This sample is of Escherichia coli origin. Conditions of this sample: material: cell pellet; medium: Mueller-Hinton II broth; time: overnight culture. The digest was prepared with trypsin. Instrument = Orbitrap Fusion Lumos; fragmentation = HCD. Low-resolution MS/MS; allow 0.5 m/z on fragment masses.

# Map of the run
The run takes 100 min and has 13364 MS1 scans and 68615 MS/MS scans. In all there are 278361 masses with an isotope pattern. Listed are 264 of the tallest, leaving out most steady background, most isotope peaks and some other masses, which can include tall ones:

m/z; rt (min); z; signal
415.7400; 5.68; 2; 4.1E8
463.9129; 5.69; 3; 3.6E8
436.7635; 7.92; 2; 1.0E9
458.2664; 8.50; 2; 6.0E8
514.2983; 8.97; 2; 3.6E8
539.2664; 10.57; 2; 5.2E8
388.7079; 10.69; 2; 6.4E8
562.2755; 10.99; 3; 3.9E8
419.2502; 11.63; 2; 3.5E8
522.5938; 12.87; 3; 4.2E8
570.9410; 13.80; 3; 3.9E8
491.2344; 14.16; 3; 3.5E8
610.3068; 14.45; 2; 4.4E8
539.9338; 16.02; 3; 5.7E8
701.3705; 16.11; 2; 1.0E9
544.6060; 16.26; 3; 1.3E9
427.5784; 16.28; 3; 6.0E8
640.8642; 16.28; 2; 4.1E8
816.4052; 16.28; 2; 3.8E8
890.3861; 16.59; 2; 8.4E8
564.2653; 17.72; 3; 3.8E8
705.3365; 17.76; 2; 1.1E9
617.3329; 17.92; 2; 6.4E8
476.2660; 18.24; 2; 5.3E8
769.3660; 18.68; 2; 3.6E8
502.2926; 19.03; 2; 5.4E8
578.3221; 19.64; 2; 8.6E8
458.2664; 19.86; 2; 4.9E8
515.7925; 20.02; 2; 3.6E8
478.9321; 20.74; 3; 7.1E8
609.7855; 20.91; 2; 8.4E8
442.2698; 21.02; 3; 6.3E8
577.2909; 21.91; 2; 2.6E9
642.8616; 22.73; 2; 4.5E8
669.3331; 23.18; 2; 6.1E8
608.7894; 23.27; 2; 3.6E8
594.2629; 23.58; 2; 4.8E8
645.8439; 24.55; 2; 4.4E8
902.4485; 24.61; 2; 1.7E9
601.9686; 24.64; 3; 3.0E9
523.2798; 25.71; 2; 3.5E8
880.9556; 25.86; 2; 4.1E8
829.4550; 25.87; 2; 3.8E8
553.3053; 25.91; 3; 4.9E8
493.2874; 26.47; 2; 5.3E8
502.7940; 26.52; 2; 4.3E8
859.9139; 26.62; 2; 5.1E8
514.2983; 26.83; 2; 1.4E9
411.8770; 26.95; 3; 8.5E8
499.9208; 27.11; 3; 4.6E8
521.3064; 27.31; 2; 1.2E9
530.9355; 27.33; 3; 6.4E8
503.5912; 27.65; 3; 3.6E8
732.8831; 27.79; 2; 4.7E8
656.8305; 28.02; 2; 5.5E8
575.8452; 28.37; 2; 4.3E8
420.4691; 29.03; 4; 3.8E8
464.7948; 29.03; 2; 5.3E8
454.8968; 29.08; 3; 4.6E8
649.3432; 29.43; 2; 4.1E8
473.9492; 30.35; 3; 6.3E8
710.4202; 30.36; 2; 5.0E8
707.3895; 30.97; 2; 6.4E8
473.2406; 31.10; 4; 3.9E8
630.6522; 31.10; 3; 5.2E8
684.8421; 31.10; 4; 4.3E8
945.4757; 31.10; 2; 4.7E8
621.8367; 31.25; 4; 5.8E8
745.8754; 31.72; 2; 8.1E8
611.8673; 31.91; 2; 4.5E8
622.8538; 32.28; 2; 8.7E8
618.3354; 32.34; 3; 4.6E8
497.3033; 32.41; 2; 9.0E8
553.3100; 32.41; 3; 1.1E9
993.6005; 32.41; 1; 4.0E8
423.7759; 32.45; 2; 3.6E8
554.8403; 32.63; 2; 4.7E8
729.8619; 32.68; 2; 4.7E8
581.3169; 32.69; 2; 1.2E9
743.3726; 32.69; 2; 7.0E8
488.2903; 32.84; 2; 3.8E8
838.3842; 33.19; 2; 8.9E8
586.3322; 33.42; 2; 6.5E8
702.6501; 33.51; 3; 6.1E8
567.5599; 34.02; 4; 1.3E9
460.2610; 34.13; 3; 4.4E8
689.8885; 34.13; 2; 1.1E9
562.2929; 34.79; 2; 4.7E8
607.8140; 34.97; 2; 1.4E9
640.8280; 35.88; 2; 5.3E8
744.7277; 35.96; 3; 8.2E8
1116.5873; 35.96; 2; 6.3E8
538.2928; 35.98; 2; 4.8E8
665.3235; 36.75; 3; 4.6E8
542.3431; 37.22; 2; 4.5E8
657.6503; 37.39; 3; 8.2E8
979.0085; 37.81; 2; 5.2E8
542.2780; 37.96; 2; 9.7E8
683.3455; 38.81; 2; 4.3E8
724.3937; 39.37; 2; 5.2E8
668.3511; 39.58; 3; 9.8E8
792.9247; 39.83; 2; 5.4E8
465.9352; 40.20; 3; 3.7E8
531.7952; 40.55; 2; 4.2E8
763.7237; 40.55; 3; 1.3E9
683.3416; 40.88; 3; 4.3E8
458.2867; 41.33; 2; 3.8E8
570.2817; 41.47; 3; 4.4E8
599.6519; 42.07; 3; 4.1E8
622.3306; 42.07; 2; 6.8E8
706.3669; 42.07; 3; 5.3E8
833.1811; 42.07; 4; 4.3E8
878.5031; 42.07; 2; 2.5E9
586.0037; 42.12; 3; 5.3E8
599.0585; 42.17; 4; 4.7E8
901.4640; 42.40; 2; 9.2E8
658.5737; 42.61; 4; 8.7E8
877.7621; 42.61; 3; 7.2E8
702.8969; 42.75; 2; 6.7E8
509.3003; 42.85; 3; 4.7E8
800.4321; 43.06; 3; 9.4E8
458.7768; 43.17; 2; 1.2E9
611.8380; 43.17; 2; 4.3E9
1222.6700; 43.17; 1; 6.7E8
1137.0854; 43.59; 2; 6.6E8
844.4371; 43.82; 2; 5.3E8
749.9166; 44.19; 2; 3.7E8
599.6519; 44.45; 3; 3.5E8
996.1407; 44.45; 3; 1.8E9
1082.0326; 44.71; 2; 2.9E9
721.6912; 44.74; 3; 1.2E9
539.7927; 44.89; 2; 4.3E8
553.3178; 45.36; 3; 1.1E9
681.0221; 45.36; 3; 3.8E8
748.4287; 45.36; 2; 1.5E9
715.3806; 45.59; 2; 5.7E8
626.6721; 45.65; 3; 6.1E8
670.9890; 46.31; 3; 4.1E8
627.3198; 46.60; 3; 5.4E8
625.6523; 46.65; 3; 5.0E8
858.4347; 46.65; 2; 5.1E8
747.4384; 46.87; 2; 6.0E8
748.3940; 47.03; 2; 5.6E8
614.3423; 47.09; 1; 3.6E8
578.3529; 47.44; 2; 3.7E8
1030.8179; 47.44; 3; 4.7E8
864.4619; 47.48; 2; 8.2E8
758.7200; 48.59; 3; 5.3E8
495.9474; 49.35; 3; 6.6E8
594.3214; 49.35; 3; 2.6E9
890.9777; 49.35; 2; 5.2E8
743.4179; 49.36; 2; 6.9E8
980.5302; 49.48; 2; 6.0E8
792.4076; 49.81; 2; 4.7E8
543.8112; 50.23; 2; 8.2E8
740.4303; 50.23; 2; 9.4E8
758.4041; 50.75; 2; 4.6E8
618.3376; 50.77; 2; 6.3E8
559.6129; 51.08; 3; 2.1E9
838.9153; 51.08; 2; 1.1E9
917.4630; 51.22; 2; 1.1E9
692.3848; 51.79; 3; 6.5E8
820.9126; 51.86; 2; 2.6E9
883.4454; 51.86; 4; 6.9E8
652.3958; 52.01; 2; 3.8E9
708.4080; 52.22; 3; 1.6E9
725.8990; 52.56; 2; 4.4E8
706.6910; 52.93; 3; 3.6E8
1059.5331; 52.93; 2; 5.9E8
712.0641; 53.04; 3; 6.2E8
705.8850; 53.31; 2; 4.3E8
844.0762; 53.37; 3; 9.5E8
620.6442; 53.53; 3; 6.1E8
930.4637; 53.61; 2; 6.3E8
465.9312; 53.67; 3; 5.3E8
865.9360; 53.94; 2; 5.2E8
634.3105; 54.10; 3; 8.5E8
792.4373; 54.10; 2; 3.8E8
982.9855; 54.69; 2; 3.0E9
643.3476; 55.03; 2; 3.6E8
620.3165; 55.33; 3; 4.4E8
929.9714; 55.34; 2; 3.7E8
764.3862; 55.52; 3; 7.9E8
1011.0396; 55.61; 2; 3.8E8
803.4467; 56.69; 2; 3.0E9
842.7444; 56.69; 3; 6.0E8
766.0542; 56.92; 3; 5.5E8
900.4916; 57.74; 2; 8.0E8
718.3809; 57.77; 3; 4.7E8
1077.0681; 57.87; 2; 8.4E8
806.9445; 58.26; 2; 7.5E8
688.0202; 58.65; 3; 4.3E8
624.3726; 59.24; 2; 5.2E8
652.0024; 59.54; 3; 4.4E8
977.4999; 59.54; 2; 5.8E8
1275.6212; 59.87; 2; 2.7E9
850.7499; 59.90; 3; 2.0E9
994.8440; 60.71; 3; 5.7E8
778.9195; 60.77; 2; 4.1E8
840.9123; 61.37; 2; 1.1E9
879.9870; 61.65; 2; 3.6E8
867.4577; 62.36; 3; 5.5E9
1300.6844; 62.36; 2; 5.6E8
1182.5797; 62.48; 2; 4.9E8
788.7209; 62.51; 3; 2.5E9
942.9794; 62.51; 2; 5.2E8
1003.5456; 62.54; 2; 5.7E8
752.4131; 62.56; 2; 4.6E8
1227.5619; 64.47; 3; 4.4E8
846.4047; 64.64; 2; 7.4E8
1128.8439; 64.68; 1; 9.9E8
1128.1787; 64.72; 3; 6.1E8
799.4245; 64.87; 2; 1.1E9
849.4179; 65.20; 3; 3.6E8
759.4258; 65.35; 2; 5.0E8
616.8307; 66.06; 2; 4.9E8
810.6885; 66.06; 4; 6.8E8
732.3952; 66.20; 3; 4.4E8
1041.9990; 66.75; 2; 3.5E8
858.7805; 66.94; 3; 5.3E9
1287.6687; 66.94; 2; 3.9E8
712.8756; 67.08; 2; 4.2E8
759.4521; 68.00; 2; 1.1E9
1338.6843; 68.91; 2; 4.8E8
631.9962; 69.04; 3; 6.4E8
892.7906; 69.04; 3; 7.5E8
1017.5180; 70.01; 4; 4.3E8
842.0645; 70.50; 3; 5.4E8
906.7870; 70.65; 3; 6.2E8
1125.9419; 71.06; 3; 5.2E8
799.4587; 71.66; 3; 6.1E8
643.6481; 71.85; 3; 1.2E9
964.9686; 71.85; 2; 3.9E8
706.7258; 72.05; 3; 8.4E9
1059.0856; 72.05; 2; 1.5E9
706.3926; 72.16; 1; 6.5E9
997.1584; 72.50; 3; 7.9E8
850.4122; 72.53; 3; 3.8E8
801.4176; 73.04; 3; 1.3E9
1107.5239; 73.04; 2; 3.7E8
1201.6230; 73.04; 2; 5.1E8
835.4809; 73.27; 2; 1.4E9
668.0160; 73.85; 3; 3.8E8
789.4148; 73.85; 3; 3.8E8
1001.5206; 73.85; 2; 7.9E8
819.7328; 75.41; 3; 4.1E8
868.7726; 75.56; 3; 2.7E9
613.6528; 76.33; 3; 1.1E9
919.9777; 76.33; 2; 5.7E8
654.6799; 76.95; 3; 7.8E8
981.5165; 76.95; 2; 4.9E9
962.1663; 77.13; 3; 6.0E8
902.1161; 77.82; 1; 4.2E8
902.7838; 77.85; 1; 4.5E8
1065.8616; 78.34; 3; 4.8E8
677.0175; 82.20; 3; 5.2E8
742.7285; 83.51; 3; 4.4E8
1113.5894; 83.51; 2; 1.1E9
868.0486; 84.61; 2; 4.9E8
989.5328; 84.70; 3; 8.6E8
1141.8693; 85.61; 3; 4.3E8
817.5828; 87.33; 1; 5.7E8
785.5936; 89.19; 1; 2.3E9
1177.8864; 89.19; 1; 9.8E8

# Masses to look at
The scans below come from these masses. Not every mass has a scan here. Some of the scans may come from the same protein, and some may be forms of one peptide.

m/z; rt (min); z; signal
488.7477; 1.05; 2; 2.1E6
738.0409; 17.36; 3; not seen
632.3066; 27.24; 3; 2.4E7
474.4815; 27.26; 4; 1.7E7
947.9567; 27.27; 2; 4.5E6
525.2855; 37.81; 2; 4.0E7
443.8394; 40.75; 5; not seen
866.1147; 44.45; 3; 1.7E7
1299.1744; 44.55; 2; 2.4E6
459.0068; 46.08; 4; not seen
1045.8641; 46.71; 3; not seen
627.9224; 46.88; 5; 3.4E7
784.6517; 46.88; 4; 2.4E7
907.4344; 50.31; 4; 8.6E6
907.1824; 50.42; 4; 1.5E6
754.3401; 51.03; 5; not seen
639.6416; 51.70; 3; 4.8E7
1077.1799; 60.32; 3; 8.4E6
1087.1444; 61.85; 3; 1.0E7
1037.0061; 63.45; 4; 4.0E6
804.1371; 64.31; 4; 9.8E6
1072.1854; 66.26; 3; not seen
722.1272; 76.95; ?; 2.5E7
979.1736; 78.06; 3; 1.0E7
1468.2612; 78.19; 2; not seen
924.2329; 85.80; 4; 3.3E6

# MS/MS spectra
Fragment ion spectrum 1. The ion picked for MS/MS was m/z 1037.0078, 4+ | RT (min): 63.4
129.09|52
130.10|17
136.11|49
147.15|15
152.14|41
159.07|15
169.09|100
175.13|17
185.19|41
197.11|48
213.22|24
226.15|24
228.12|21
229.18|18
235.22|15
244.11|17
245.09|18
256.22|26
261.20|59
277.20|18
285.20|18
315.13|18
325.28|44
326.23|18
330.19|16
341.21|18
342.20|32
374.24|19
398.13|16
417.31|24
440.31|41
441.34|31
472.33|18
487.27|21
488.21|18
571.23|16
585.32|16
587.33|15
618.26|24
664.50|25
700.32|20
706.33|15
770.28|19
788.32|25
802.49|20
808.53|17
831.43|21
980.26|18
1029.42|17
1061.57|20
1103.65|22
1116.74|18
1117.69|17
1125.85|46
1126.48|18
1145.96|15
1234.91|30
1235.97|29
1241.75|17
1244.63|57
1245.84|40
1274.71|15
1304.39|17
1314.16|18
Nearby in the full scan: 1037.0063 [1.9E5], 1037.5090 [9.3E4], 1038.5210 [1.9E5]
Fragment annotation:
  147.15 y(1)
  261.20 y(2)
  374.24 y(3)
  487.27 y(4)
  1314.16 y(26)++
  1116.74 y(31)+++
  1274.71 y(35)+++
  129.09 b(2)
  228.12 b(3)
  325.28 b(4)
  1244.63 b(11)
  1103.65 b(21)-H2O++
  244.11 y(2)-NH3 or y(4)++
  136.11 immonium Y
  159.07 immonium W
ID: AGVPVQDMEMWQFHPTGIAGAGVLVTEGC(+57.02)RGEGGYLLNK
Match confidence: 90%
Protein: Succinate dehydrogenase flavoprotein subunit (sdhA, P0AC43)

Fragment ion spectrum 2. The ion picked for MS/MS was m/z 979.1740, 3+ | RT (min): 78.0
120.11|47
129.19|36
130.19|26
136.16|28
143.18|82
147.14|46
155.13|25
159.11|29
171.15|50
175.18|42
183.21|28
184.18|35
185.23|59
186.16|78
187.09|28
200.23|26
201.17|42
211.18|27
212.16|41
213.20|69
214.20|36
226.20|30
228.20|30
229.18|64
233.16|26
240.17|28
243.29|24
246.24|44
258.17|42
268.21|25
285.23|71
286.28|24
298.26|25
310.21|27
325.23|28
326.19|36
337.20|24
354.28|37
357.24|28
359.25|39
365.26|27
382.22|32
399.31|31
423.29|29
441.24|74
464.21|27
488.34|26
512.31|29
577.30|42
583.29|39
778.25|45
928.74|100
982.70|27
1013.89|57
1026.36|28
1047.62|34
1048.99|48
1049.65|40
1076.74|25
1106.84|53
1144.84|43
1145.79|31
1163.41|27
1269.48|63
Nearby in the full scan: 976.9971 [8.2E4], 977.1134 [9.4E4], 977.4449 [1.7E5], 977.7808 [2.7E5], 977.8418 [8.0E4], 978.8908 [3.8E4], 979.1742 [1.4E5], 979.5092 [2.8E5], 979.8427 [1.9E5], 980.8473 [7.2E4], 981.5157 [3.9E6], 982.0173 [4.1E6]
Fragment annotation:
  147.14 y(1)
  246.24 y(2)
  359.25 y(3)
  488.34 y(4)
  423.29 y(7)++
  778.25 y(13)++
  928.74 y(16)++
  1013.89 y(18)++
  1048.99 y(19)++
  1106.84 y(20)++
  1163.41 y(21)++
  1269.48 y(23)++
  171.15 b(2)
  285.23 b(3)
  399.31 b(4)
  200.23 b(4)++
  129.19 y(1)-H2O
  228.20 y(2)-H2O
  268.21 b(3)-NH3
  143.18 a(2)
ID: GLNNPDLDAAVGEDLAQQLRDELELVK
Match confidence: 99%
Protein: Peptide chain release factor 3 (prfC, P0A7I6)

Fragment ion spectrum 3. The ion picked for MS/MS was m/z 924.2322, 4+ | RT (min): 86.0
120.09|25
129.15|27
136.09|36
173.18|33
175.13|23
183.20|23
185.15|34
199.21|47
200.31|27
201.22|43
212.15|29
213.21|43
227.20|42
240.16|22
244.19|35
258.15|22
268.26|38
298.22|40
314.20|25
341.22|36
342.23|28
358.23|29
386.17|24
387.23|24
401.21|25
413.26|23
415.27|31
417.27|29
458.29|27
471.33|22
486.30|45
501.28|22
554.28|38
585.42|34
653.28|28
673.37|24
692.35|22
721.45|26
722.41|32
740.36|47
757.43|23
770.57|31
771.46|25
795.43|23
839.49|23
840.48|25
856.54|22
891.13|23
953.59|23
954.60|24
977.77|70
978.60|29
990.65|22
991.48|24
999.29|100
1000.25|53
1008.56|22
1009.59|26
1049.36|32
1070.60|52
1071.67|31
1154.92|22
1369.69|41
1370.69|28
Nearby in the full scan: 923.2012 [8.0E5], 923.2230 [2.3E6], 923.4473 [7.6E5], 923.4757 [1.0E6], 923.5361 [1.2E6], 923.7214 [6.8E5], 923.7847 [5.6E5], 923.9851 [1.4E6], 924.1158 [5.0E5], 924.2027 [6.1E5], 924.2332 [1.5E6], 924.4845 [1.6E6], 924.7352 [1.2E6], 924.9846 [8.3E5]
Fragment annotation:
  175.13 y(1)
  417.27 y(4)
  554.28 y(5)
  653.28 y(6)
  740.36 y(7)
  839.49 y(8)
  999.29 y(9)
  1070.60 y(10)
  1369.69 y(13)
  770.57 y(15)++
  977.77 y(19)++
  1008.56 y(29)+++
  201.22 b(2)
  258.15 b(3)
  387.23 b(4)
  458.29 b(5)
  183.20 b(2)-H2O
  240.16 b(3)-H2O
  173.18 a(2)
  722.41 b(14)++ or y(7)-H2O
  120.09 immonium F
  1000.25 y(9) isotope
  1071.67 y(10) isotope
  1370.69 y(13) isotope
ID: VTGQ(+0.98)ALTVNEKGEDVVVPGLFAVGEIAC(+57.02)VSVHGANR
Match confidence: 50%
Other possibilities: VTGQALTVNEKGEDVVVPGLFAVGEIAC(+57.02)VSVHGANR with an M+1 precursor [45%]
The extra dalton could be deamidation or an isotope peak.
Protein: Succinate dehydrogenase flavoprotein subunit (sdhA, P0AC43)

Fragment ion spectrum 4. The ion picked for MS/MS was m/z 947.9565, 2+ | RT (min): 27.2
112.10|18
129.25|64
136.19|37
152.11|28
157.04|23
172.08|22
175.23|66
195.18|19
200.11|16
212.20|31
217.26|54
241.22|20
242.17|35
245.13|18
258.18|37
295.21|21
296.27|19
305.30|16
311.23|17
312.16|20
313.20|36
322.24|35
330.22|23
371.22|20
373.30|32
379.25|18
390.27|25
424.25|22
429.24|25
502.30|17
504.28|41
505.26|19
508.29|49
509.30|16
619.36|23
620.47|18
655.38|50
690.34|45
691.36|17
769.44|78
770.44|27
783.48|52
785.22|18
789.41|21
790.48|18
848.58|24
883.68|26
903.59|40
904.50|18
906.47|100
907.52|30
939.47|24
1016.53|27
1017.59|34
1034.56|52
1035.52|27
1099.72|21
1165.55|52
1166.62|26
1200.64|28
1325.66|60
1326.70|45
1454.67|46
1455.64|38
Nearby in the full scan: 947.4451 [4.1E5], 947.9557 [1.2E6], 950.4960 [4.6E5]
Fragment annotation:
  175.23 y(1)
  322.24 y(2)
  508.29 y(4)
  655.38 y(5)
  769.44 y(6)
  906.47 y(7)
  1034.56 y(8)
  1165.55 y(9)
  1325.66 y(10)
  1454.67 y(11)
  848.58 y(13)++
  200.11 b(2)
  313.20 b(3)
  305.30 y(2)-NH3
  1016.53 y(8)-H2O
  295.21 b(3)-H2O
  424.25 b(4)-NH3
  172.08 a(2)
  509.30 y(4) isotope
  770.44 y(6) isotope
  907.52 y(7) isotope
  1035.52 y(8) isotope
  1166.62 y(9) isotope
  1326.70 y(10) isotope
  1455.64 y(11) isotope
ID: KALQEC(+57.02)MQHNFSVFR
Match confidence: 99%
Protein: Succinate dehydrogenase flavoprotein subunit (sdhA, P0AC43)

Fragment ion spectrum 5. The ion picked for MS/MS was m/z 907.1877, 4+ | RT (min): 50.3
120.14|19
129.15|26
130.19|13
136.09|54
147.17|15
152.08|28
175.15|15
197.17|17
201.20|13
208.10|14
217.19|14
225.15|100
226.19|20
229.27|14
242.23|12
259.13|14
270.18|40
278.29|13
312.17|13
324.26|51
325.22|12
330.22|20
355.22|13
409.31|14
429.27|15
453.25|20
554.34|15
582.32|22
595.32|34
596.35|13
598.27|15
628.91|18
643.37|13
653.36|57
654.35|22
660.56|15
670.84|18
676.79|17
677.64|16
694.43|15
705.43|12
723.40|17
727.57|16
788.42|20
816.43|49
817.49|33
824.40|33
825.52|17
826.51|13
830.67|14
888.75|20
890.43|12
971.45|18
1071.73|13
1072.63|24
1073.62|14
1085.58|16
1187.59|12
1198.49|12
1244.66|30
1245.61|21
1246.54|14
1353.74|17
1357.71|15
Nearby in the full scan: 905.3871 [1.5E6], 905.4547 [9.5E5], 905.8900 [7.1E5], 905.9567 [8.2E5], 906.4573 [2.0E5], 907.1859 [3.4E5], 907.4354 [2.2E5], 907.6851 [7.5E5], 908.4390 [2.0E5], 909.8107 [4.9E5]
Fragment annotation:
  147.17 y(1)
  278.29 y(2)
  409.31 y(3)
  595.32 y(5)
  723.40 y(6)
  824.40 y(7)
  971.45 y(8)
  1072.63 y(9)
  1187.59 y(10)
  1244.66 y(11)
  1357.71 y(12)
  225.15 b(2)
  324.26 b(3)
  453.25 b(4)
  582.32 b(5)
  653.36 b(6)
  816.43 b(7)
  1085.58 b(10)
  1198.49 b(11)
  643.37 b(18)+++
  129.15 y(1)-H2O
  197.17 a(2)
  554.34 a(5)
  788.42 a(7)
  120.14 immonium F
  136.09 immonium Y
  596.35 y(5) isotope
  654.35 b(6) isotope
  817.49 b(7) isotope
  825.52 y(7) isotope
  1073.62 y(9) isotope
  1245.61 y(11) isotope
ID: SHVEEAYPGDILGLHNHGTIQIGDTFTQGEMMK
Match confidence: 90%
Protein: Peptide chain release factor 3 (prfC, P0A7I6)

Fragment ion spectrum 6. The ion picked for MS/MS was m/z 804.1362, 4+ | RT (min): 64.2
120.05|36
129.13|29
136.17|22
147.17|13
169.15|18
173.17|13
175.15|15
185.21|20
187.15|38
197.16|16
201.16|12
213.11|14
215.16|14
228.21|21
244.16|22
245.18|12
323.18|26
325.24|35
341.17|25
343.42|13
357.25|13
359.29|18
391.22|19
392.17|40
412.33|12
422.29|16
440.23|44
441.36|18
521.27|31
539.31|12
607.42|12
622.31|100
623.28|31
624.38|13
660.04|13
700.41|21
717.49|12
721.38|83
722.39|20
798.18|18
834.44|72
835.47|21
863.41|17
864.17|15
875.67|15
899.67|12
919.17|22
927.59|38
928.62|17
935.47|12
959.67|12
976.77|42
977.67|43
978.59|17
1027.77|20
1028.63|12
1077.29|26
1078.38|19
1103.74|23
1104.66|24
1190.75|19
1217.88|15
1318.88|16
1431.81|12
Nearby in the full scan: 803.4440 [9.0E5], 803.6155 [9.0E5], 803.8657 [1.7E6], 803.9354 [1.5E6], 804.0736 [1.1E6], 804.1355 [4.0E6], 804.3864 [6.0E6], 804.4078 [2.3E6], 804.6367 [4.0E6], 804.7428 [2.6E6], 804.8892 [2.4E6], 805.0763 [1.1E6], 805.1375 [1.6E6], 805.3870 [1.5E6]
Against scan 1, this peptide measures about 931.49 Da lighter. Shared peaks include that scan's b(2), b(3) and b(4).
Fragment annotation:
  175.15 y(1)
  392.17 y(3)
  521.27 y(4)
  622.31 y(5)
  721.38 y(6)
  834.44 y(7)
  129.13 b(2)
  228.21 b(3)
  325.24 b(4)
  927.59 b(9)
  1077.29 b(20)++
  1190.75 b(23)++
  976.77 y(19)-H2O++
  919.17 b(16)-H2O++
  1103.74 b(21)-H2O++
  120.05 immonium F
  623.28 y(5) isotope
  722.39 y(6) isotope
  835.47 y(7) isotope
  928.62 b(9) isotope
ID: AGVPVQDMEMWQFHPTGIAGAGVLVTEGC(+57.02)R
Match confidence: 90%
Protein: Succinate dehydrogenase flavoprotein subunit (sdhA, P0AC43)

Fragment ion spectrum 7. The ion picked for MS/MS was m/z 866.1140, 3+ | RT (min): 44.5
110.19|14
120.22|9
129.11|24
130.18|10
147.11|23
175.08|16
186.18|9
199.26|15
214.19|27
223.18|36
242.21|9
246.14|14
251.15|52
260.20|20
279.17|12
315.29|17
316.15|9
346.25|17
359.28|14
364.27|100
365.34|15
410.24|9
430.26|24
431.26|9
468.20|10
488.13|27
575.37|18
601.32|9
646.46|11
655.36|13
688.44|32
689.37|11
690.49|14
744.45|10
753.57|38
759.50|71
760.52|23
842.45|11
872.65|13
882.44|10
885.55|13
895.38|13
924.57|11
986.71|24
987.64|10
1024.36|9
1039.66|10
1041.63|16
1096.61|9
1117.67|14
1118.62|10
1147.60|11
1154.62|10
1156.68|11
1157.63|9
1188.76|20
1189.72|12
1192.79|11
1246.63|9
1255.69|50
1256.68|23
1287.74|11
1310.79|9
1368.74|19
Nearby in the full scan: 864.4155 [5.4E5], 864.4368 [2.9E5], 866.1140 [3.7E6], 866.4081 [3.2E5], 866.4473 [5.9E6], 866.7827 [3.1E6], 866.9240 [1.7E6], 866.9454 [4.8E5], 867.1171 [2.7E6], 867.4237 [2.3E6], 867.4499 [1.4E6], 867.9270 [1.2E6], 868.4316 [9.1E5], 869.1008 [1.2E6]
Fragment annotation:
  175.08 y(1)
  246.14 y(2)
  601.32 y(6)
  688.44 y(7)
  759.50 y(8)
  872.65 y(9)
  986.71 y(10)
  1117.67 y(11)
  1188.76 y(12)
  1287.74 y(13)
  214.19 b(2)
  315.29 b(3)
  842.45 b(7)
  655.36 b(13)++
  410.24 b(4)-H2O
  646.46 b(13)-H2O++
  186.18 a(2)
  1096.61 a(11)
  689.37 y(7) isotope
  760.52 y(8) isotope
  987.64 y(10) isotope
  1118.62 y(11) isotope
  1189.72 y(12) isotope
ID: VNTIEERPGGAANVAMNIASLGANAR
Match confidence: 99%
Protein: Bifunctional protein HldE (hldE, Q7AAQ7)

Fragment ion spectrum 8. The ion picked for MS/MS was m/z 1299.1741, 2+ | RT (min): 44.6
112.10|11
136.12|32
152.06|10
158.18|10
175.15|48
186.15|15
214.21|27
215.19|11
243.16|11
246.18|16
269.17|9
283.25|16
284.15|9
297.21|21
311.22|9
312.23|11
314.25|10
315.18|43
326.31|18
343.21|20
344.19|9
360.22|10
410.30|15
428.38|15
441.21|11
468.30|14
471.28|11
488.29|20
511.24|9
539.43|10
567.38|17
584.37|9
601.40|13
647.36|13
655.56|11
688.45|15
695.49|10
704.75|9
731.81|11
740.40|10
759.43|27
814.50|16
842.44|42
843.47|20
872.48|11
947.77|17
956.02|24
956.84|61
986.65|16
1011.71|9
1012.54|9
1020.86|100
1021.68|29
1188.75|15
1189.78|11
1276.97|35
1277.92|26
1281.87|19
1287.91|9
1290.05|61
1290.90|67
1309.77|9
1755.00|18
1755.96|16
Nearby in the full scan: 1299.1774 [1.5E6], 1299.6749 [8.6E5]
Fragment annotation:
  175.15 y(1)
  246.18 y(2)
  360.22 y(3)
  488.29 y(5)
  601.40 y(6)
  688.45 y(7)
  759.43 y(8)
  872.48 y(9)
  986.65 y(10)
  1188.75 y(12)
  1755.00 y(19)
  956.02 y(20)++
  1020.86 y(21)++
  214.21 b(2)
  315.18 b(3)
  428.38 b(4)
  842.44 b(7)
  1309.77 b(13)
  655.56 b(13)++
  740.40 b(15)++
  343.21 y(3)-NH3
  471.28 y(5)-NH3
  584.37 y(6)-NH3
  1011.71 y(21)-H2O++
  297.21 b(3)-H2O
  410.30 b(4)-H2O
  539.43 b(5)-H2O
  186.15 a(2)
  814.50 a(7)
  1290.05 prec-H2O++
  843.47 b(7) isotope
  1189.78 y(12) isotope
  1755.96 y(19) isotope
ID: VNTIEERPGGAANVAMNIASLGANAR with an M+1 precursor
Match confidence: 99%
Protein: Bifunctional protein HldE (hldE, Q7AAQ7)

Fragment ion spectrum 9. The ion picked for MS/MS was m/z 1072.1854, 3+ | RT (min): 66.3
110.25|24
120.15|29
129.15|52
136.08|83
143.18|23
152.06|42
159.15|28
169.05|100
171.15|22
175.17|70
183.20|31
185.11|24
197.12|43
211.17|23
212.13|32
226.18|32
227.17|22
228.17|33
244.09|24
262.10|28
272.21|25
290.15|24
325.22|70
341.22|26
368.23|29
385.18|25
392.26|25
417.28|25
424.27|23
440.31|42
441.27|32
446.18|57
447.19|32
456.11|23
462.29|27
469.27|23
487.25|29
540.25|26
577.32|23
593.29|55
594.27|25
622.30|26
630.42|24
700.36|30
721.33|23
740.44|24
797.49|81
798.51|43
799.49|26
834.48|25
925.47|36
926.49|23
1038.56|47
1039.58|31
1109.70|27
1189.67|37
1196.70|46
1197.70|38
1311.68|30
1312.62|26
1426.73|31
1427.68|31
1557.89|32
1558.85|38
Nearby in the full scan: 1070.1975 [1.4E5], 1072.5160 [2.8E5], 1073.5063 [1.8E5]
Fragment annotation:
  175.17 y(1)
  392.26 y(3)
  622.30 y(5)
  721.33 y(6)
  834.48 y(7)
  1189.67 y(12)
  1557.89 y(16)
  129.15 b(2)
  228.17 b(3)
  325.22 b(4)
  424.27 b(5)
  211.17 b(3)-NH3
  110.25 immonium H
  120.15 immonium F
  159.15 immonium W
  1558.85 y(16) isotope
ID: AGVPVQDMEMWQFHPTGIAGAGVLVTEGC(+57.02)R with an M+1 precursor
Match confidence: 35%
Protein: Succinate dehydrogenase flavoprotein subunit (sdhA, P0AC43), if the peptide is right

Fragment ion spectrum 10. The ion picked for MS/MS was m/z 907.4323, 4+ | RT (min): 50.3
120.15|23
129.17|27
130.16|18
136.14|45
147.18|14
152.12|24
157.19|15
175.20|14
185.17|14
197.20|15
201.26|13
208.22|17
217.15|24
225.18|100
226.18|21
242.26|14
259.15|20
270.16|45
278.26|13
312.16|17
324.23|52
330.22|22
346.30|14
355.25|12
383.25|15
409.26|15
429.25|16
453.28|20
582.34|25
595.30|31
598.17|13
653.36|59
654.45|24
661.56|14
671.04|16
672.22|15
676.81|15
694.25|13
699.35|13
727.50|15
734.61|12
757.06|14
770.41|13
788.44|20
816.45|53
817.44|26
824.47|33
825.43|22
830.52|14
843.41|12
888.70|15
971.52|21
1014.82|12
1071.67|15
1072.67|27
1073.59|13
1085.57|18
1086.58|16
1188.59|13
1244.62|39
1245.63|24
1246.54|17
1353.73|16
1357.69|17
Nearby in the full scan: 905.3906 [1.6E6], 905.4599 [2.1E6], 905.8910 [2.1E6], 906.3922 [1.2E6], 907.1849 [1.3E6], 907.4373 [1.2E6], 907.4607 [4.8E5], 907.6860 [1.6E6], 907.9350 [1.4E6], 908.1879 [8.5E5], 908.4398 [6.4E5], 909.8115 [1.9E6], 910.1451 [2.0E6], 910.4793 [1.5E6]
Fragment annotation:
  147.18 y(1)
  278.26 y(2)
  409.26 y(3)
  595.30 y(5)
  824.47 y(7)
  971.52 y(8)
  1072.67 y(9)
  1244.62 y(11)
  1357.69 y(12)
  225.18 b(2)
  324.23 b(3)
  453.28 b(4)
  582.34 b(5)
  653.36 b(6)
  816.45 b(7)
  1085.57 b(10)
  1071.67 b(20)++
  129.17 y(1)-H2O
  197.20 a(2)
  788.44 a(7)
  120.15 immonium F
  136.14 immonium Y
  654.45 b(6) isotope
  817.44 b(7) isotope
  825.43 y(7) isotope
  1245.63 y(11) isotope
ID: SHVEEAYPGDILGLHN(+0.98)HGTIQIGDTFTQGEMMK
Match confidence: 45%
Other possibilities: SHVEEAYPGDILGLHNHGTIQIGDTFTQGEMMK with an M+1 precursor [45%]
The extra dalton could be deamidation or an isotope peak.
Protein: Peptide chain release factor 3 (prfC, P0A7I6)

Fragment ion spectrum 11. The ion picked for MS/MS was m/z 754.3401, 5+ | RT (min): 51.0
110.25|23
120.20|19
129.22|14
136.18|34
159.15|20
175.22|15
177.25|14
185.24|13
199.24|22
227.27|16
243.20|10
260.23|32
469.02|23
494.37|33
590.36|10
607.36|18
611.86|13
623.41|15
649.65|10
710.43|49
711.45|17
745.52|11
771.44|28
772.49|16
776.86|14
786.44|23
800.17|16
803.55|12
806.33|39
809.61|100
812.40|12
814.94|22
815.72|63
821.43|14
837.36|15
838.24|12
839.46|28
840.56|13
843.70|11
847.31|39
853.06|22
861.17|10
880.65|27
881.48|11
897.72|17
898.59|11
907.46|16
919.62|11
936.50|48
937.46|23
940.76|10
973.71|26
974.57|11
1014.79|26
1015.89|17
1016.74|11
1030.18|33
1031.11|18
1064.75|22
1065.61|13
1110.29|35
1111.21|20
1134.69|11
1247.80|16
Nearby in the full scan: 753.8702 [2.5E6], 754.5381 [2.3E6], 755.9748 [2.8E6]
Fragment annotation:
  175.22 y(1)
  494.37 y(4)
  623.41 y(5)
  710.43 y(6)
  839.46 y(7)
  936.50 y(8)
  469.02 y(8)++
  129.22 b(2)
  177.25 b(4)++
  771.44 b(7)
  880.65 b(15)++
  973.71 b(16)++
  649.65 b(16)+++
  1030.18 b(17)++
  1110.29 b(18)++
  786.44 b(19)+++
  853.06 b(21)+++
  907.46 b(22)+++
  821.43 y(7)-H2O
  110.25 immonium H
  120.20 immonium F
  136.18 immonium Y
  159.15 immonium W
  711.45 y(6) isotope
  772.49 b(7) isotope
  840.56 y(7) isotope
  937.46 y(8) isotope
ID: GAHSRFDFPDRDDENWLC(+57.02)HSLYLPESESMTR
Match confidence: 99%
Protein: Succinate dehydrogenase flavoprotein subunit (sdhA, P0AC43)

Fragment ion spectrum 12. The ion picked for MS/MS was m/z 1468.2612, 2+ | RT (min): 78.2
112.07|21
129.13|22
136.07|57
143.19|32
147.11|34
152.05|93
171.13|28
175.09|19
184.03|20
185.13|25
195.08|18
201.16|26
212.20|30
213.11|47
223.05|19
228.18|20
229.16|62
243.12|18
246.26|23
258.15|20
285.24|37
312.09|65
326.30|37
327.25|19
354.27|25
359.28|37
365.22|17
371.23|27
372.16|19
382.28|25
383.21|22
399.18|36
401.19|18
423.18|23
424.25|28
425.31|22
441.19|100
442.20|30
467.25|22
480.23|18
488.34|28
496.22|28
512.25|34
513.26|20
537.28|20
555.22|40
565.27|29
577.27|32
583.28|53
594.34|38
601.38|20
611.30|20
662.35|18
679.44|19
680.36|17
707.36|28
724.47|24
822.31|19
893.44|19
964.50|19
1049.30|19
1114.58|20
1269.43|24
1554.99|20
Same neutral mass as scan 2, at another charge and at about the same time. Shared peaks include that scan's b(3), b(4), y(1), y(2), y(3), y(4), y(19)++ and y(23)++.
Fragment annotation:
  147.11 y(1)
  246.26 y(2)
  359.28 y(3)
  488.34 y(4)
  601.38 y(5)
  1114.58 y(9)
  1554.99 y(13)
  1049.30 y(19)++
  1269.43 y(23)++
  171.13 b(2)
  285.24 b(3)
  399.18 b(4)
  496.22 b(5)
  611.30 b(6)
  724.47 b(7)
  129.13 y(1)-H2O
  228.18 y(2)-H2O
  229.16 y(2)-NH3
  382.28 b(4)-NH3
  594.34 b(6)-NH3
  707.36 b(7)-NH3
  822.31 b(8)-NH3
  893.44 b(9)-NH3
  964.50 b(10)-NH3
  143.19 a(2)
  371.23 a(4)
  583.28 a(6)
ID: GLNNPDLDAAVGEDLAQQLRDELELVK
Match confidence: 99%
Protein: Peptide chain release factor 3 (prfC, P0A7I6)

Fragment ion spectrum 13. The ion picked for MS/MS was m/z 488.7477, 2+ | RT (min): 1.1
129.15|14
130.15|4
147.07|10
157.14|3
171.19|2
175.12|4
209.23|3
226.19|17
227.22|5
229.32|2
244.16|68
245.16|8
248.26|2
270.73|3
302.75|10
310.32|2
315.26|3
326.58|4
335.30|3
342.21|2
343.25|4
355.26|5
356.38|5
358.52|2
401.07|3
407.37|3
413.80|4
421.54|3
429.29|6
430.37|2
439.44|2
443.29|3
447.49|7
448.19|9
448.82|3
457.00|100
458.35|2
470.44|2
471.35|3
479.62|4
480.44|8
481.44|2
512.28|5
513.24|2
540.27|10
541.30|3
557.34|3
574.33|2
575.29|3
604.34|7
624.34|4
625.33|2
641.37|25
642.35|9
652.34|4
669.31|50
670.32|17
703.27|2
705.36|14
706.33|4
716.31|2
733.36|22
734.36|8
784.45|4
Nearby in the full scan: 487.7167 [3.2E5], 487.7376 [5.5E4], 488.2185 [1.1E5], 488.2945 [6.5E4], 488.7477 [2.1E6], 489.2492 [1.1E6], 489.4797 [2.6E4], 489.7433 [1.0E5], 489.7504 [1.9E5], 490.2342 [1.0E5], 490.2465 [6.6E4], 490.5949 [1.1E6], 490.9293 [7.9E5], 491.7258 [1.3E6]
Fragment annotation:
  147.07 y(1)
  343.25 b(3)
  604.34 b(5)
  302.75 b(5)++
  355.26 y(3)-H2O
  315.26 a(3)
  429.29 a(4)
  705.36 a(6)
  129.15 a(1) or y(1)-H2O
  226.19 y(2)-H2O or b(2)-H2O
  244.16 y(2) or b(2)
  733.36 y(6) or b(6)
ID: RSVNM(+15.99)EPK
Match confidence: 99%
Protein: Succinate dehydrogenase flavoprotein subunit (sdhA, P0AC43)

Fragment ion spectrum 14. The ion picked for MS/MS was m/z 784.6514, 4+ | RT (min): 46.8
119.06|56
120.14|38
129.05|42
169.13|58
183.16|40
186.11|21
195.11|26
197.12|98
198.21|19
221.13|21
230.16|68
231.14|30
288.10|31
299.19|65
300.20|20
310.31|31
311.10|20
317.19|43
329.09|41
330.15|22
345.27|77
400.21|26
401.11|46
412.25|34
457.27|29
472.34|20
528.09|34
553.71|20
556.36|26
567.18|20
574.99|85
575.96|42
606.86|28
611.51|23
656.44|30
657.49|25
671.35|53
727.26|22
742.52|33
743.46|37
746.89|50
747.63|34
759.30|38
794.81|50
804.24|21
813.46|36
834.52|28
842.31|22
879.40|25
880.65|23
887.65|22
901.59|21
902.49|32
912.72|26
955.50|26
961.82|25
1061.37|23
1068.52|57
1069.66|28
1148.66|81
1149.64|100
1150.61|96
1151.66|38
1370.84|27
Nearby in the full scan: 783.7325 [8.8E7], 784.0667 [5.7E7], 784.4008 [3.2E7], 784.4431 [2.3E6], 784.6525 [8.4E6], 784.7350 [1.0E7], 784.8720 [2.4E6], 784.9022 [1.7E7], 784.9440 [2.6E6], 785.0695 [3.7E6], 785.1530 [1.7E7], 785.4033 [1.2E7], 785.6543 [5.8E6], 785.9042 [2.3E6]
Fragment annotation:
  345.27 y(3)
  834.52 y(8)
  746.89 y(13)++
  901.59 y(16)++
  457.27 b(4)
  556.36 b(5)
  671.35 b(6)
  611.51 b(11)++
  129.05 y(1)-H2O
  912.72 b(17)-H2O++
  221.13 a(2)
ID: TFAHVDPVKEPIPVIPTC(+57.02)HYMMGGIPTK
Match confidence: 90%
Protein: Succinate dehydrogenase flavoprotein subunit (sdhA, P0AC43)

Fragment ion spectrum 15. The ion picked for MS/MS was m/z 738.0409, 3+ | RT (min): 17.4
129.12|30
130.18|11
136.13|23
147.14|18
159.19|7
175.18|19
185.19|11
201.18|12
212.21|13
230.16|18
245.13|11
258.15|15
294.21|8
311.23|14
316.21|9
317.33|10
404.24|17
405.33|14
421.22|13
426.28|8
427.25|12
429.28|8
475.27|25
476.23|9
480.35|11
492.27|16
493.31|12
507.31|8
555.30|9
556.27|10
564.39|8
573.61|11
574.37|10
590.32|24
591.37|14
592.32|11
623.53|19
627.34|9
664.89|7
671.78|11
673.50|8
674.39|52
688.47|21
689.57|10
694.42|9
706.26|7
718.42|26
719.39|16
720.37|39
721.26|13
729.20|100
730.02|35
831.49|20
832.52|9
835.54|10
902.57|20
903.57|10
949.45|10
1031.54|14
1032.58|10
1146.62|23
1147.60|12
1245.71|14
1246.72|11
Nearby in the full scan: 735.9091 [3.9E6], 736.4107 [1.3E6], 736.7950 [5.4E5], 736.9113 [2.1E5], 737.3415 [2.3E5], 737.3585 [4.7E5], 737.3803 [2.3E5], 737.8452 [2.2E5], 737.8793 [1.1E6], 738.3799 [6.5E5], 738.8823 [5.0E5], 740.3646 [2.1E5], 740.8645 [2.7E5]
Fragment annotation:
  175.18 y(1)
  317.33 y(3)
  159.19 y(3)++
  316.21 y(6)++
  688.47 y(7)
  835.54 y(8)
  949.45 y(9)
  475.27 y(9)++
  427.25 y(4)-H2O
  556.27 y(5)-H2O
  136.13 immonium Y
  689.57 y(7) isotope
ID: IYQRPFGGQSKNFGGEQAAR with an M+1 precursor
Match confidence: 80%
Protein: Succinate dehydrogenase flavoprotein subunit (sdhA, P0AC43), if the peptide is right

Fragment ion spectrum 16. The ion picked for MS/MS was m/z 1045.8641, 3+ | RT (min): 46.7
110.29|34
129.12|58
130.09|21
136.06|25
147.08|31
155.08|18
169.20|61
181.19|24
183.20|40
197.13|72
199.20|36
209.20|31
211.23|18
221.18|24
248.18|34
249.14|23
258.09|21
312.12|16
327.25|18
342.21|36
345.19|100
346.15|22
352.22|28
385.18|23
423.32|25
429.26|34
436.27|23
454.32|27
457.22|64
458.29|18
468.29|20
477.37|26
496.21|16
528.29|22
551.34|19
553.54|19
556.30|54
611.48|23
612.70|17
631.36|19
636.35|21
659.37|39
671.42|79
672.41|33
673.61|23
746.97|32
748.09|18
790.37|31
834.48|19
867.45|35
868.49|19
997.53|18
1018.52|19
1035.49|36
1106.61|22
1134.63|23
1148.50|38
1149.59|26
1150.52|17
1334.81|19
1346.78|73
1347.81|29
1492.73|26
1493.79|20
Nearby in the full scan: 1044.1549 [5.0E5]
The same neutral mass as scan 14, in a different charge state and at about the same time. The peaks in common include that scan's b(4), b(5), b(11)++, y(3), y(8) and y(13)++.
Fragment annotation:
  147.08 y(1)
  248.18 y(2)
  345.19 y(3)
  458.29 y(4)
  258.09 y(5)++
  352.22 y(7)++
  834.48 y(8)
  997.53 y(9)
  1134.63 y(10)
  1492.73 y(13)
  746.97 y(13)++
  790.37 y(21)+++
  457.22 b(4)
  556.30 b(5)
  385.18 b(7)++
  867.45 b(8)
  611.48 b(11)++
  1334.81 b(12)
  129.12 y(1)-H2O
  327.25 y(3)-H2O
  1106.61 b(10)-H2O
  221.18 a(2)
  429.26 a(4)
  528.29 a(5)
  671.42 b(6) or y(18)+++
  136.06 immonium Y
  868.49 b(8) isotope
  1493.79 y(13) isotope
ID: TFAHVDPVKEPIPVIPTC(+57.02)HYMMGGIPTK
Match confidence: 99%
Protein: Succinate dehydrogenase flavoprotein subunit (sdhA, P0AC43)

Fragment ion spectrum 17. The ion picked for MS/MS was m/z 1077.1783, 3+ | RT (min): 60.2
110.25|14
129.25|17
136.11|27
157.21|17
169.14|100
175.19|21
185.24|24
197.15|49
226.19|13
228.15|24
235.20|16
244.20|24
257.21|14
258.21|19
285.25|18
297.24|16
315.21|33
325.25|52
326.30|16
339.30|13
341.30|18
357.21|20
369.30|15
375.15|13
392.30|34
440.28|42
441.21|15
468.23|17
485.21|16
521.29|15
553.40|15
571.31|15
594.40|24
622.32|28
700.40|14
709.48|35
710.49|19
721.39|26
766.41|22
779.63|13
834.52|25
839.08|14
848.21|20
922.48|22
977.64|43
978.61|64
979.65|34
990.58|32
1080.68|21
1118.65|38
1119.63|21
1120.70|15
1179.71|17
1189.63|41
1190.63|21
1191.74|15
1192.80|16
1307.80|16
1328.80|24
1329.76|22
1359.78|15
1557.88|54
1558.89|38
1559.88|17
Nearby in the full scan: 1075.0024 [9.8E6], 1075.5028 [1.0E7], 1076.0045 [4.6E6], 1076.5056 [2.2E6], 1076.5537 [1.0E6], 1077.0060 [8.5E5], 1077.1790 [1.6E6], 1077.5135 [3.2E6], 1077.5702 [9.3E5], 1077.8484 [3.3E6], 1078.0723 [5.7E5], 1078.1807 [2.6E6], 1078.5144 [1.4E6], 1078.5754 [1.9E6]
Relative to scan 6, this peptide measures about 16.00 Da heavier. The peaks in common include scan 6's b(3), b(4), y(1), y(3), y(4), y(5), y(6) and y(7).
Fragment annotation:
  175.19 y(1)
  392.30 y(3)
  521.29 y(4)
  622.32 y(5)
  721.39 y(6)
  834.52 y(7)
  990.58 y(9)
  1118.65 y(11)
  1189.63 y(12)
  1359.78 y(14)
  1557.88 y(16)
  779.63 y(16)++
  848.21 y(17)++
  129.25 b(2)
  228.15 b(3)
  325.25 b(4)
  157.21 y(1)-H2O
  375.15 y(3)-NH3
  839.08 y(17)-H2O++
  297.24 a(4)
  110.25 immonium H
  1119.63 y(11) isotope
  1190.63 y(12) isotope
  1558.89 y(16) isotope
ID: AGVPVQDM(+15.99)EMWQFHPTGIAGAGVLVTEGC(+57.02)R
Match confidence: 50%
Other possibilities: AGVPVQDMEM(+15.99)WQFHPTGIAGAGVLVTEGC(+57.02)R [45%]
The doubt is over which residue is modified.
Protein: Succinate dehydrogenase flavoprotein subunit (sdhA, P0AC43)

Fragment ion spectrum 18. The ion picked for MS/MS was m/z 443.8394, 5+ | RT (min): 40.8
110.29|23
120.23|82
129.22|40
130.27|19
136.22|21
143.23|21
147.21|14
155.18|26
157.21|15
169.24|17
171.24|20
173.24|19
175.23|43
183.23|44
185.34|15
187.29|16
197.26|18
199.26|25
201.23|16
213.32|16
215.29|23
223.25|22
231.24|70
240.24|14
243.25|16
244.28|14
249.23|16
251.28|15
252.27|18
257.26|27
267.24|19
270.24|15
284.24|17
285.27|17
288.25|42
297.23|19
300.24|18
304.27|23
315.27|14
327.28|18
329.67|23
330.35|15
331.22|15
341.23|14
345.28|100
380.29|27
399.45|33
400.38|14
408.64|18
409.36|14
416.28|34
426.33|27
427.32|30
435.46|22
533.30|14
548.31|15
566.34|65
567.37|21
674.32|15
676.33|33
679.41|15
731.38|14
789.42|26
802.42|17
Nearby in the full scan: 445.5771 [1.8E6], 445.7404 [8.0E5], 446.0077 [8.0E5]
Fragment annotation:
  147.21 y(1)
  284.24 y(2)
  341.23 y(3)
  566.34 y(5)
  679.41 y(6)
  533.30 b(5)
  802.42 b(8)
  548.31 y(5)-H2O
  129.22 b(2) or y(1)-H2O
  267.24 b(5)++ or y(2)-NH3
  120.23 immonium F
  567.37 y(5) isotope
ID: AGTRFPDGLELIEHIPQGHK
Match confidence: 99%
Protein: Galactarate dehydratase (L-threo-forming) (garD, P39829)

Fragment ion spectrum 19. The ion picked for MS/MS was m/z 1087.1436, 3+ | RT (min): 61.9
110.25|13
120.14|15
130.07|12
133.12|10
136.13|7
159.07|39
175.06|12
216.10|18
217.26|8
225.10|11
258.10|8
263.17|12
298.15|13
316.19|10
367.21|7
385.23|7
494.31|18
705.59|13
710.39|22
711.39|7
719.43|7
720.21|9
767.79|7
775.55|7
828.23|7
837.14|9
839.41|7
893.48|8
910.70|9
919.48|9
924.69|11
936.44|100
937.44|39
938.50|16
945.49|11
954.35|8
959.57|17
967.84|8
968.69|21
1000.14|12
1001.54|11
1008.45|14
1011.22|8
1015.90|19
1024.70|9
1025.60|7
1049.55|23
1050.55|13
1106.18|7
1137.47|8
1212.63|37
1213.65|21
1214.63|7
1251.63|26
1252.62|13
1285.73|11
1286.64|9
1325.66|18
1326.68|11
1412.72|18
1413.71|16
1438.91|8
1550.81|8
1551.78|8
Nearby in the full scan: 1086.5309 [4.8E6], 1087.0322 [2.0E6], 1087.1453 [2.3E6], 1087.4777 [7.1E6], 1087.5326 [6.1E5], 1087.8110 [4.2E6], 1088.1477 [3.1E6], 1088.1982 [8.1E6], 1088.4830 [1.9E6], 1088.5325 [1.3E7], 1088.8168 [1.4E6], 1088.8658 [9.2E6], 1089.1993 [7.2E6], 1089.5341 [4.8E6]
Against scan 11, the neutral mass is about 508.26 Da lighter. Shared peaks include scan 11's y(1), y(4), y(6), y(7) and y(8). Shifted by that mass, divided by the ion's charge: that scan's b(7) to 263.17 (b(2) here), b(16)++ to 719.43 (b(11)++ here).
Fragment annotation:
  175.06 y(1)
  494.31 y(4)
  710.39 y(6)
  839.41 y(7)
  936.44 y(8)
  1049.55 y(9)
  1212.63 y(10)
  1325.66 y(11)
  1412.72 y(12)
  828.23 y(20)+++
  1000.14 y(24)+++
  263.17 b(2)
  893.48 b(7)
  1008.45 b(8)
  1137.47 b(9)
  1251.63 b(10)
  719.43 b(11)++
  1550.81 b(12)
  924.69 b(14)++
  967.84 b(15)++
  1024.70 b(16)++
  1106.18 b(17)++
  258.10 y(2)-H2O
  919.48 y(8)-NH3
  110.25 immonium H
  120.14 immonium F
  136.13 immonium Y
  159.07 immonium W
  711.39 y(6) isotope
  937.44 y(8) isotope
  1050.55 y(9) isotope
  1213.65 y(10) isotope
  1252.62 b(10) isotope
  1326.68 y(11) isotope
  1413.71 y(12) isotope
  1551.78 b(12) isotope
ID: FDFPDRDDENWLC(+57.02)HSLYLPESESMTR
Match confidence: 99%
Protein: Succinate dehydrogenase flavoprotein subunit (sdhA, P0AC43)

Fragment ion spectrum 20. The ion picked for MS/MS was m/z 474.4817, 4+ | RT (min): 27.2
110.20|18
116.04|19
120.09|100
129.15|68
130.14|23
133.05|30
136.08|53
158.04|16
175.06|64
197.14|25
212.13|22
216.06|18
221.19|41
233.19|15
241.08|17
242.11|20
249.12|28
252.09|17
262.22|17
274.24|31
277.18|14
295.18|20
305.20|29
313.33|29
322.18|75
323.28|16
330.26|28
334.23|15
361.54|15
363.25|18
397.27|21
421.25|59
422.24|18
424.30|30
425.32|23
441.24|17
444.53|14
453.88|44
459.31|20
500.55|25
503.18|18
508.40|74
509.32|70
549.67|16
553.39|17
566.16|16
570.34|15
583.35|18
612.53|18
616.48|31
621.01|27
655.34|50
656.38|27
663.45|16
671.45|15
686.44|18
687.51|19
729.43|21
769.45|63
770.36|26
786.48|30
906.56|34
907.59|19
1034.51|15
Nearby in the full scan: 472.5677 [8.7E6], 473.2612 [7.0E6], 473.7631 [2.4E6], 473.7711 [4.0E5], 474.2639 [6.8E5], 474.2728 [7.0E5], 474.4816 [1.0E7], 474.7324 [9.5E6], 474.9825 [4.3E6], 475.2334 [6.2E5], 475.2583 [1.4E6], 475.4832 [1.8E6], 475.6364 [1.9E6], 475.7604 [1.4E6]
Same neutral mass as scan 4, in a different charge state and at about the same time. The peaks in common include that scan's b(3), y(1), y(2), y(4), y(5), y(6), y(7) and y(8).
Fragment annotation:
  175.06 y(1)
  322.18 y(2)
  421.25 y(3)
  508.40 y(4)
  655.34 y(5)
  769.45 y(6)
  906.56 y(7)
  453.88 y(7)++
  1034.51 y(8)
  583.35 y(9)++
  663.45 y(10)++
  566.16 y(13)+++
  313.33 b(3)
  441.24 b(4)
  221.19 b(4)++
  570.34 b(5)
  621.01 b(10)++
  158.04 y(1)-NH3
  305.20 y(2)-NH3
  295.18 b(3)-H2O
  424.30 b(4)-NH3
  553.39 b(5)-NH3
  110.20 immonium H
  120.09 immonium F
  422.24 y(3) isotope
  656.38 y(5) isotope
  770.36 y(6) isotope
  907.59 y(7) isotope
ID: KALQEC(+57.02)MQHNFSVFR
Match confidence: 99%
Protein: Succinate dehydrogenase flavoprotein subunit (sdhA, P0AC43)

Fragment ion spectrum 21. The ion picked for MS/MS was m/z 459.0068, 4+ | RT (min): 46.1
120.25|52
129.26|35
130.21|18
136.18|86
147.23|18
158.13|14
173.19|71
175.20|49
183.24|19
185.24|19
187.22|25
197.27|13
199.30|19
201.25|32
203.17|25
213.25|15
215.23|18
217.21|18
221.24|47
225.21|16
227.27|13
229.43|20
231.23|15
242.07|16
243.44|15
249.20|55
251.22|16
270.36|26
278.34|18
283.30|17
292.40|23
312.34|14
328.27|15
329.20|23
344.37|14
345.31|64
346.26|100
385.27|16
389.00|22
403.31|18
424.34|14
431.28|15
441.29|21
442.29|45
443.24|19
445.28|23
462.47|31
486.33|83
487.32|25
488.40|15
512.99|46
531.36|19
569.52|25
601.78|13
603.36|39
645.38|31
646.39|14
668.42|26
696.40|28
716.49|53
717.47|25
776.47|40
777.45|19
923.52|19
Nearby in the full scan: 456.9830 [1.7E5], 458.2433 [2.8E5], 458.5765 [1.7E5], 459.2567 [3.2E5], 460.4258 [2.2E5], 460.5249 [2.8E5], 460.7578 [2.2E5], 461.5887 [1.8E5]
Fragment annotation:
  175.20 y(1)
  403.31 y(3)
  531.36 y(4)
  645.38 y(5)
  776.47 y(6)
  389.00 y(6)++
  923.52 y(7)
  462.47 y(7)++
  512.99 y(8)++
  569.52 y(9)++
  270.36 b(2)
  385.27 b(3)
  486.33 b(4)
  292.40 b(5)++
  696.40 b(6)
  158.13 y(1)-NH3
  668.42 a(6)
  120.25 immonium F
  487.32 b(4) isotope
  646.39 y(5) isotope
  777.45 y(6) isotope
ID: LRDTPILTFMNKLDR
Match confidence: 99%
Protein: Peptide chain release factor 3 (prfC, P0A7I6)

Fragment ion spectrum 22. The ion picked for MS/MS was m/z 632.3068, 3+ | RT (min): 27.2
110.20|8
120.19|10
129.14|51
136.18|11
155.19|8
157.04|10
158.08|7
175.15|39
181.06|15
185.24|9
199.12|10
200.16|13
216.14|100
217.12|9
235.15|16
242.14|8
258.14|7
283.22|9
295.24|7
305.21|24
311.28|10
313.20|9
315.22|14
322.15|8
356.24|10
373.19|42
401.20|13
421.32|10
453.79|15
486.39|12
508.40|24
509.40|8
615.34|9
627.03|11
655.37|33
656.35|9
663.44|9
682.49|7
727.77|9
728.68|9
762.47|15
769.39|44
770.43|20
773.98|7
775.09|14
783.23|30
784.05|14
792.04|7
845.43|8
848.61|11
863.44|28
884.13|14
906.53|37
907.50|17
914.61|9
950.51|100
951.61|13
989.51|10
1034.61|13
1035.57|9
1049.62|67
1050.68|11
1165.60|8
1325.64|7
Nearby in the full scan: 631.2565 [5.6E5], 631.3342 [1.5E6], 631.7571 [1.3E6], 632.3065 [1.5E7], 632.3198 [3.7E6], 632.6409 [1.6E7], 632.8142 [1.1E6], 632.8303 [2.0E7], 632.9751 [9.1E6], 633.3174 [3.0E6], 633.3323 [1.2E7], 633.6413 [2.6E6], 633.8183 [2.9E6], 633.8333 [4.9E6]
Same neutral mass as scan 4, at another charge and at about the same time. The peaks in common include scan 4's y(4), y(5), y(6), y(7), y(8), y(9), y(10) and y(13)++.
Fragment annotation:
  175.15 y(1)
  322.15 y(2)
  421.32 y(3)
  508.40 y(4)
  655.37 y(5)
  769.39 y(6)
  906.53 y(7)
  453.79 y(7)++
  1034.61 y(8)
  1165.60 y(9)
  1325.64 y(10)
  663.44 y(10)++
  727.77 y(11)++
  792.04 y(12)++
  848.61 y(13)++
  884.13 y(14)++
  200.16 b(2)
  313.20 b(3)
  989.51 b(8)
  305.21 y(2)-NH3
  295.24 b(3)-H2O
  157.04 b(3)++ or y(1)-H2O
  110.20 immonium H
  120.19 immonium F
  509.40 y(4) isotope
  656.35 y(5) isotope
  770.43 y(6) isotope
  907.50 y(7) isotope
  1035.57 y(8) isotope
ID: KALQEC(+57.02)MQHNFSVFR
Match confidence: 99%
Protein: Succinate dehydrogenase flavoprotein subunit (sdhA, P0AC43)

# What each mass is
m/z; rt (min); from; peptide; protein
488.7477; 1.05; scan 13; RSVNM(+15.99)EPK; sdhA
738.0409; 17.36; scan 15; IYQRPFGGQSKNFGGEQAAR with an M+1 precursor (uncertain); sdhA, if the peptide is right
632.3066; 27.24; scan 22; KALQEC(+57.02)MQHNFSVFR; sdhA
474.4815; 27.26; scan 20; KALQEC(+57.02)MQHNFSVFR; sdhA
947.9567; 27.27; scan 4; KALQEC(+57.02)MQHNFSVFR; sdhA
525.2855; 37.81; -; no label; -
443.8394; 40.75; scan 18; AGTRFPDGLELIEHIPQGHK; garD
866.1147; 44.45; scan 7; VNTIEERPGGAANVAMNIASLGANAR; hldE
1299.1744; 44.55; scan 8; VNTIEERPGGAANVAMNIASLGANAR with an M+1 precursor; hldE
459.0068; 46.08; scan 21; LRDTPILTFMNKLDR; prfC
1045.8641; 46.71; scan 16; TFAHVDPVKEPIPVIPTC(+57.02)HYMMGGIPTK; sdhA
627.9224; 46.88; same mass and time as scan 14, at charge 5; TFAHVDPVKEPIPVIPTC(+57.02)HYMMGGIPTK; sdhA
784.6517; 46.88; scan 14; TFAHVDPVKEPIPVIPTC(+57.02)HYMMGGIPTK; sdhA
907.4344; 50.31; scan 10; SHVEEAYPGDILGLHN(+0.98)HGTIQIGDTFTQGEMMK (uncertain); prfC
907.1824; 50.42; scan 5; SHVEEAYPGDILGLHNHGTIQIGDTFTQGEMMK; prfC
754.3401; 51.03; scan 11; GAHSRFDFPDRDDENWLC(+57.02)HSLYLPESESMTR; sdhA
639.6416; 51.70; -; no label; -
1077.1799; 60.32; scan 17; AGVPVQDM(+15.99)EMWQFHPTGIAGAGVLVTEGC(+57.02)R (site uncertain); sdhA
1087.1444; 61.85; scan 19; FDFPDRDDENWLC(+57.02)HSLYLPESESMTR; sdhA
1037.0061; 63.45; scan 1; AGVPVQDMEMWQFHPTGIAGAGVLVTEGC(+57.02)RGEGGYLLNK; sdhA
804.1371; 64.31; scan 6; AGVPVQDMEMWQFHPTGIAGAGVLVTEGC(+57.02)R; sdhA
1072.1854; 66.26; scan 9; AGVPVQDMEMWQFHPTGIAGAGVLVTEGC(+57.02)R with an M+1 precursor (only a guess); sdhA, if the peptide is right
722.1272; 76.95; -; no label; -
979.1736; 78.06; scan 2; GLNNPDLDAAVGEDLAQQLRDELELVK; prfC
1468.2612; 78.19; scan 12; GLNNPDLDAAVGEDLAQQLRDELELVK; prfC
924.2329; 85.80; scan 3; VTGQ(+0.98)ALTVNEKGEDVVVPGLFAVGEIAC(+57.02)VSVHGANR (uncertain); sdhA

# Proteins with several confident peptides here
- Scans 1, 3, 4, 6, 11, 13, 14, 16, 17, 19, 20 and 22: 8 peptides of Succinate dehydrogenase flavoprotein subunit (sdhA, P0AC43). These scans cover residues 229-267, 336-399, 461-475 and 538-576 of its 588 residues. Scans 9 and 15 may belong here too.
- Scans 2, 5, 10, 12 and 21: 3 peptides of Peptide chain release factor 3 (prfC, P0A7I6). These scans cover residues 132-146, 209-235 and 354-386 of its 529 residues.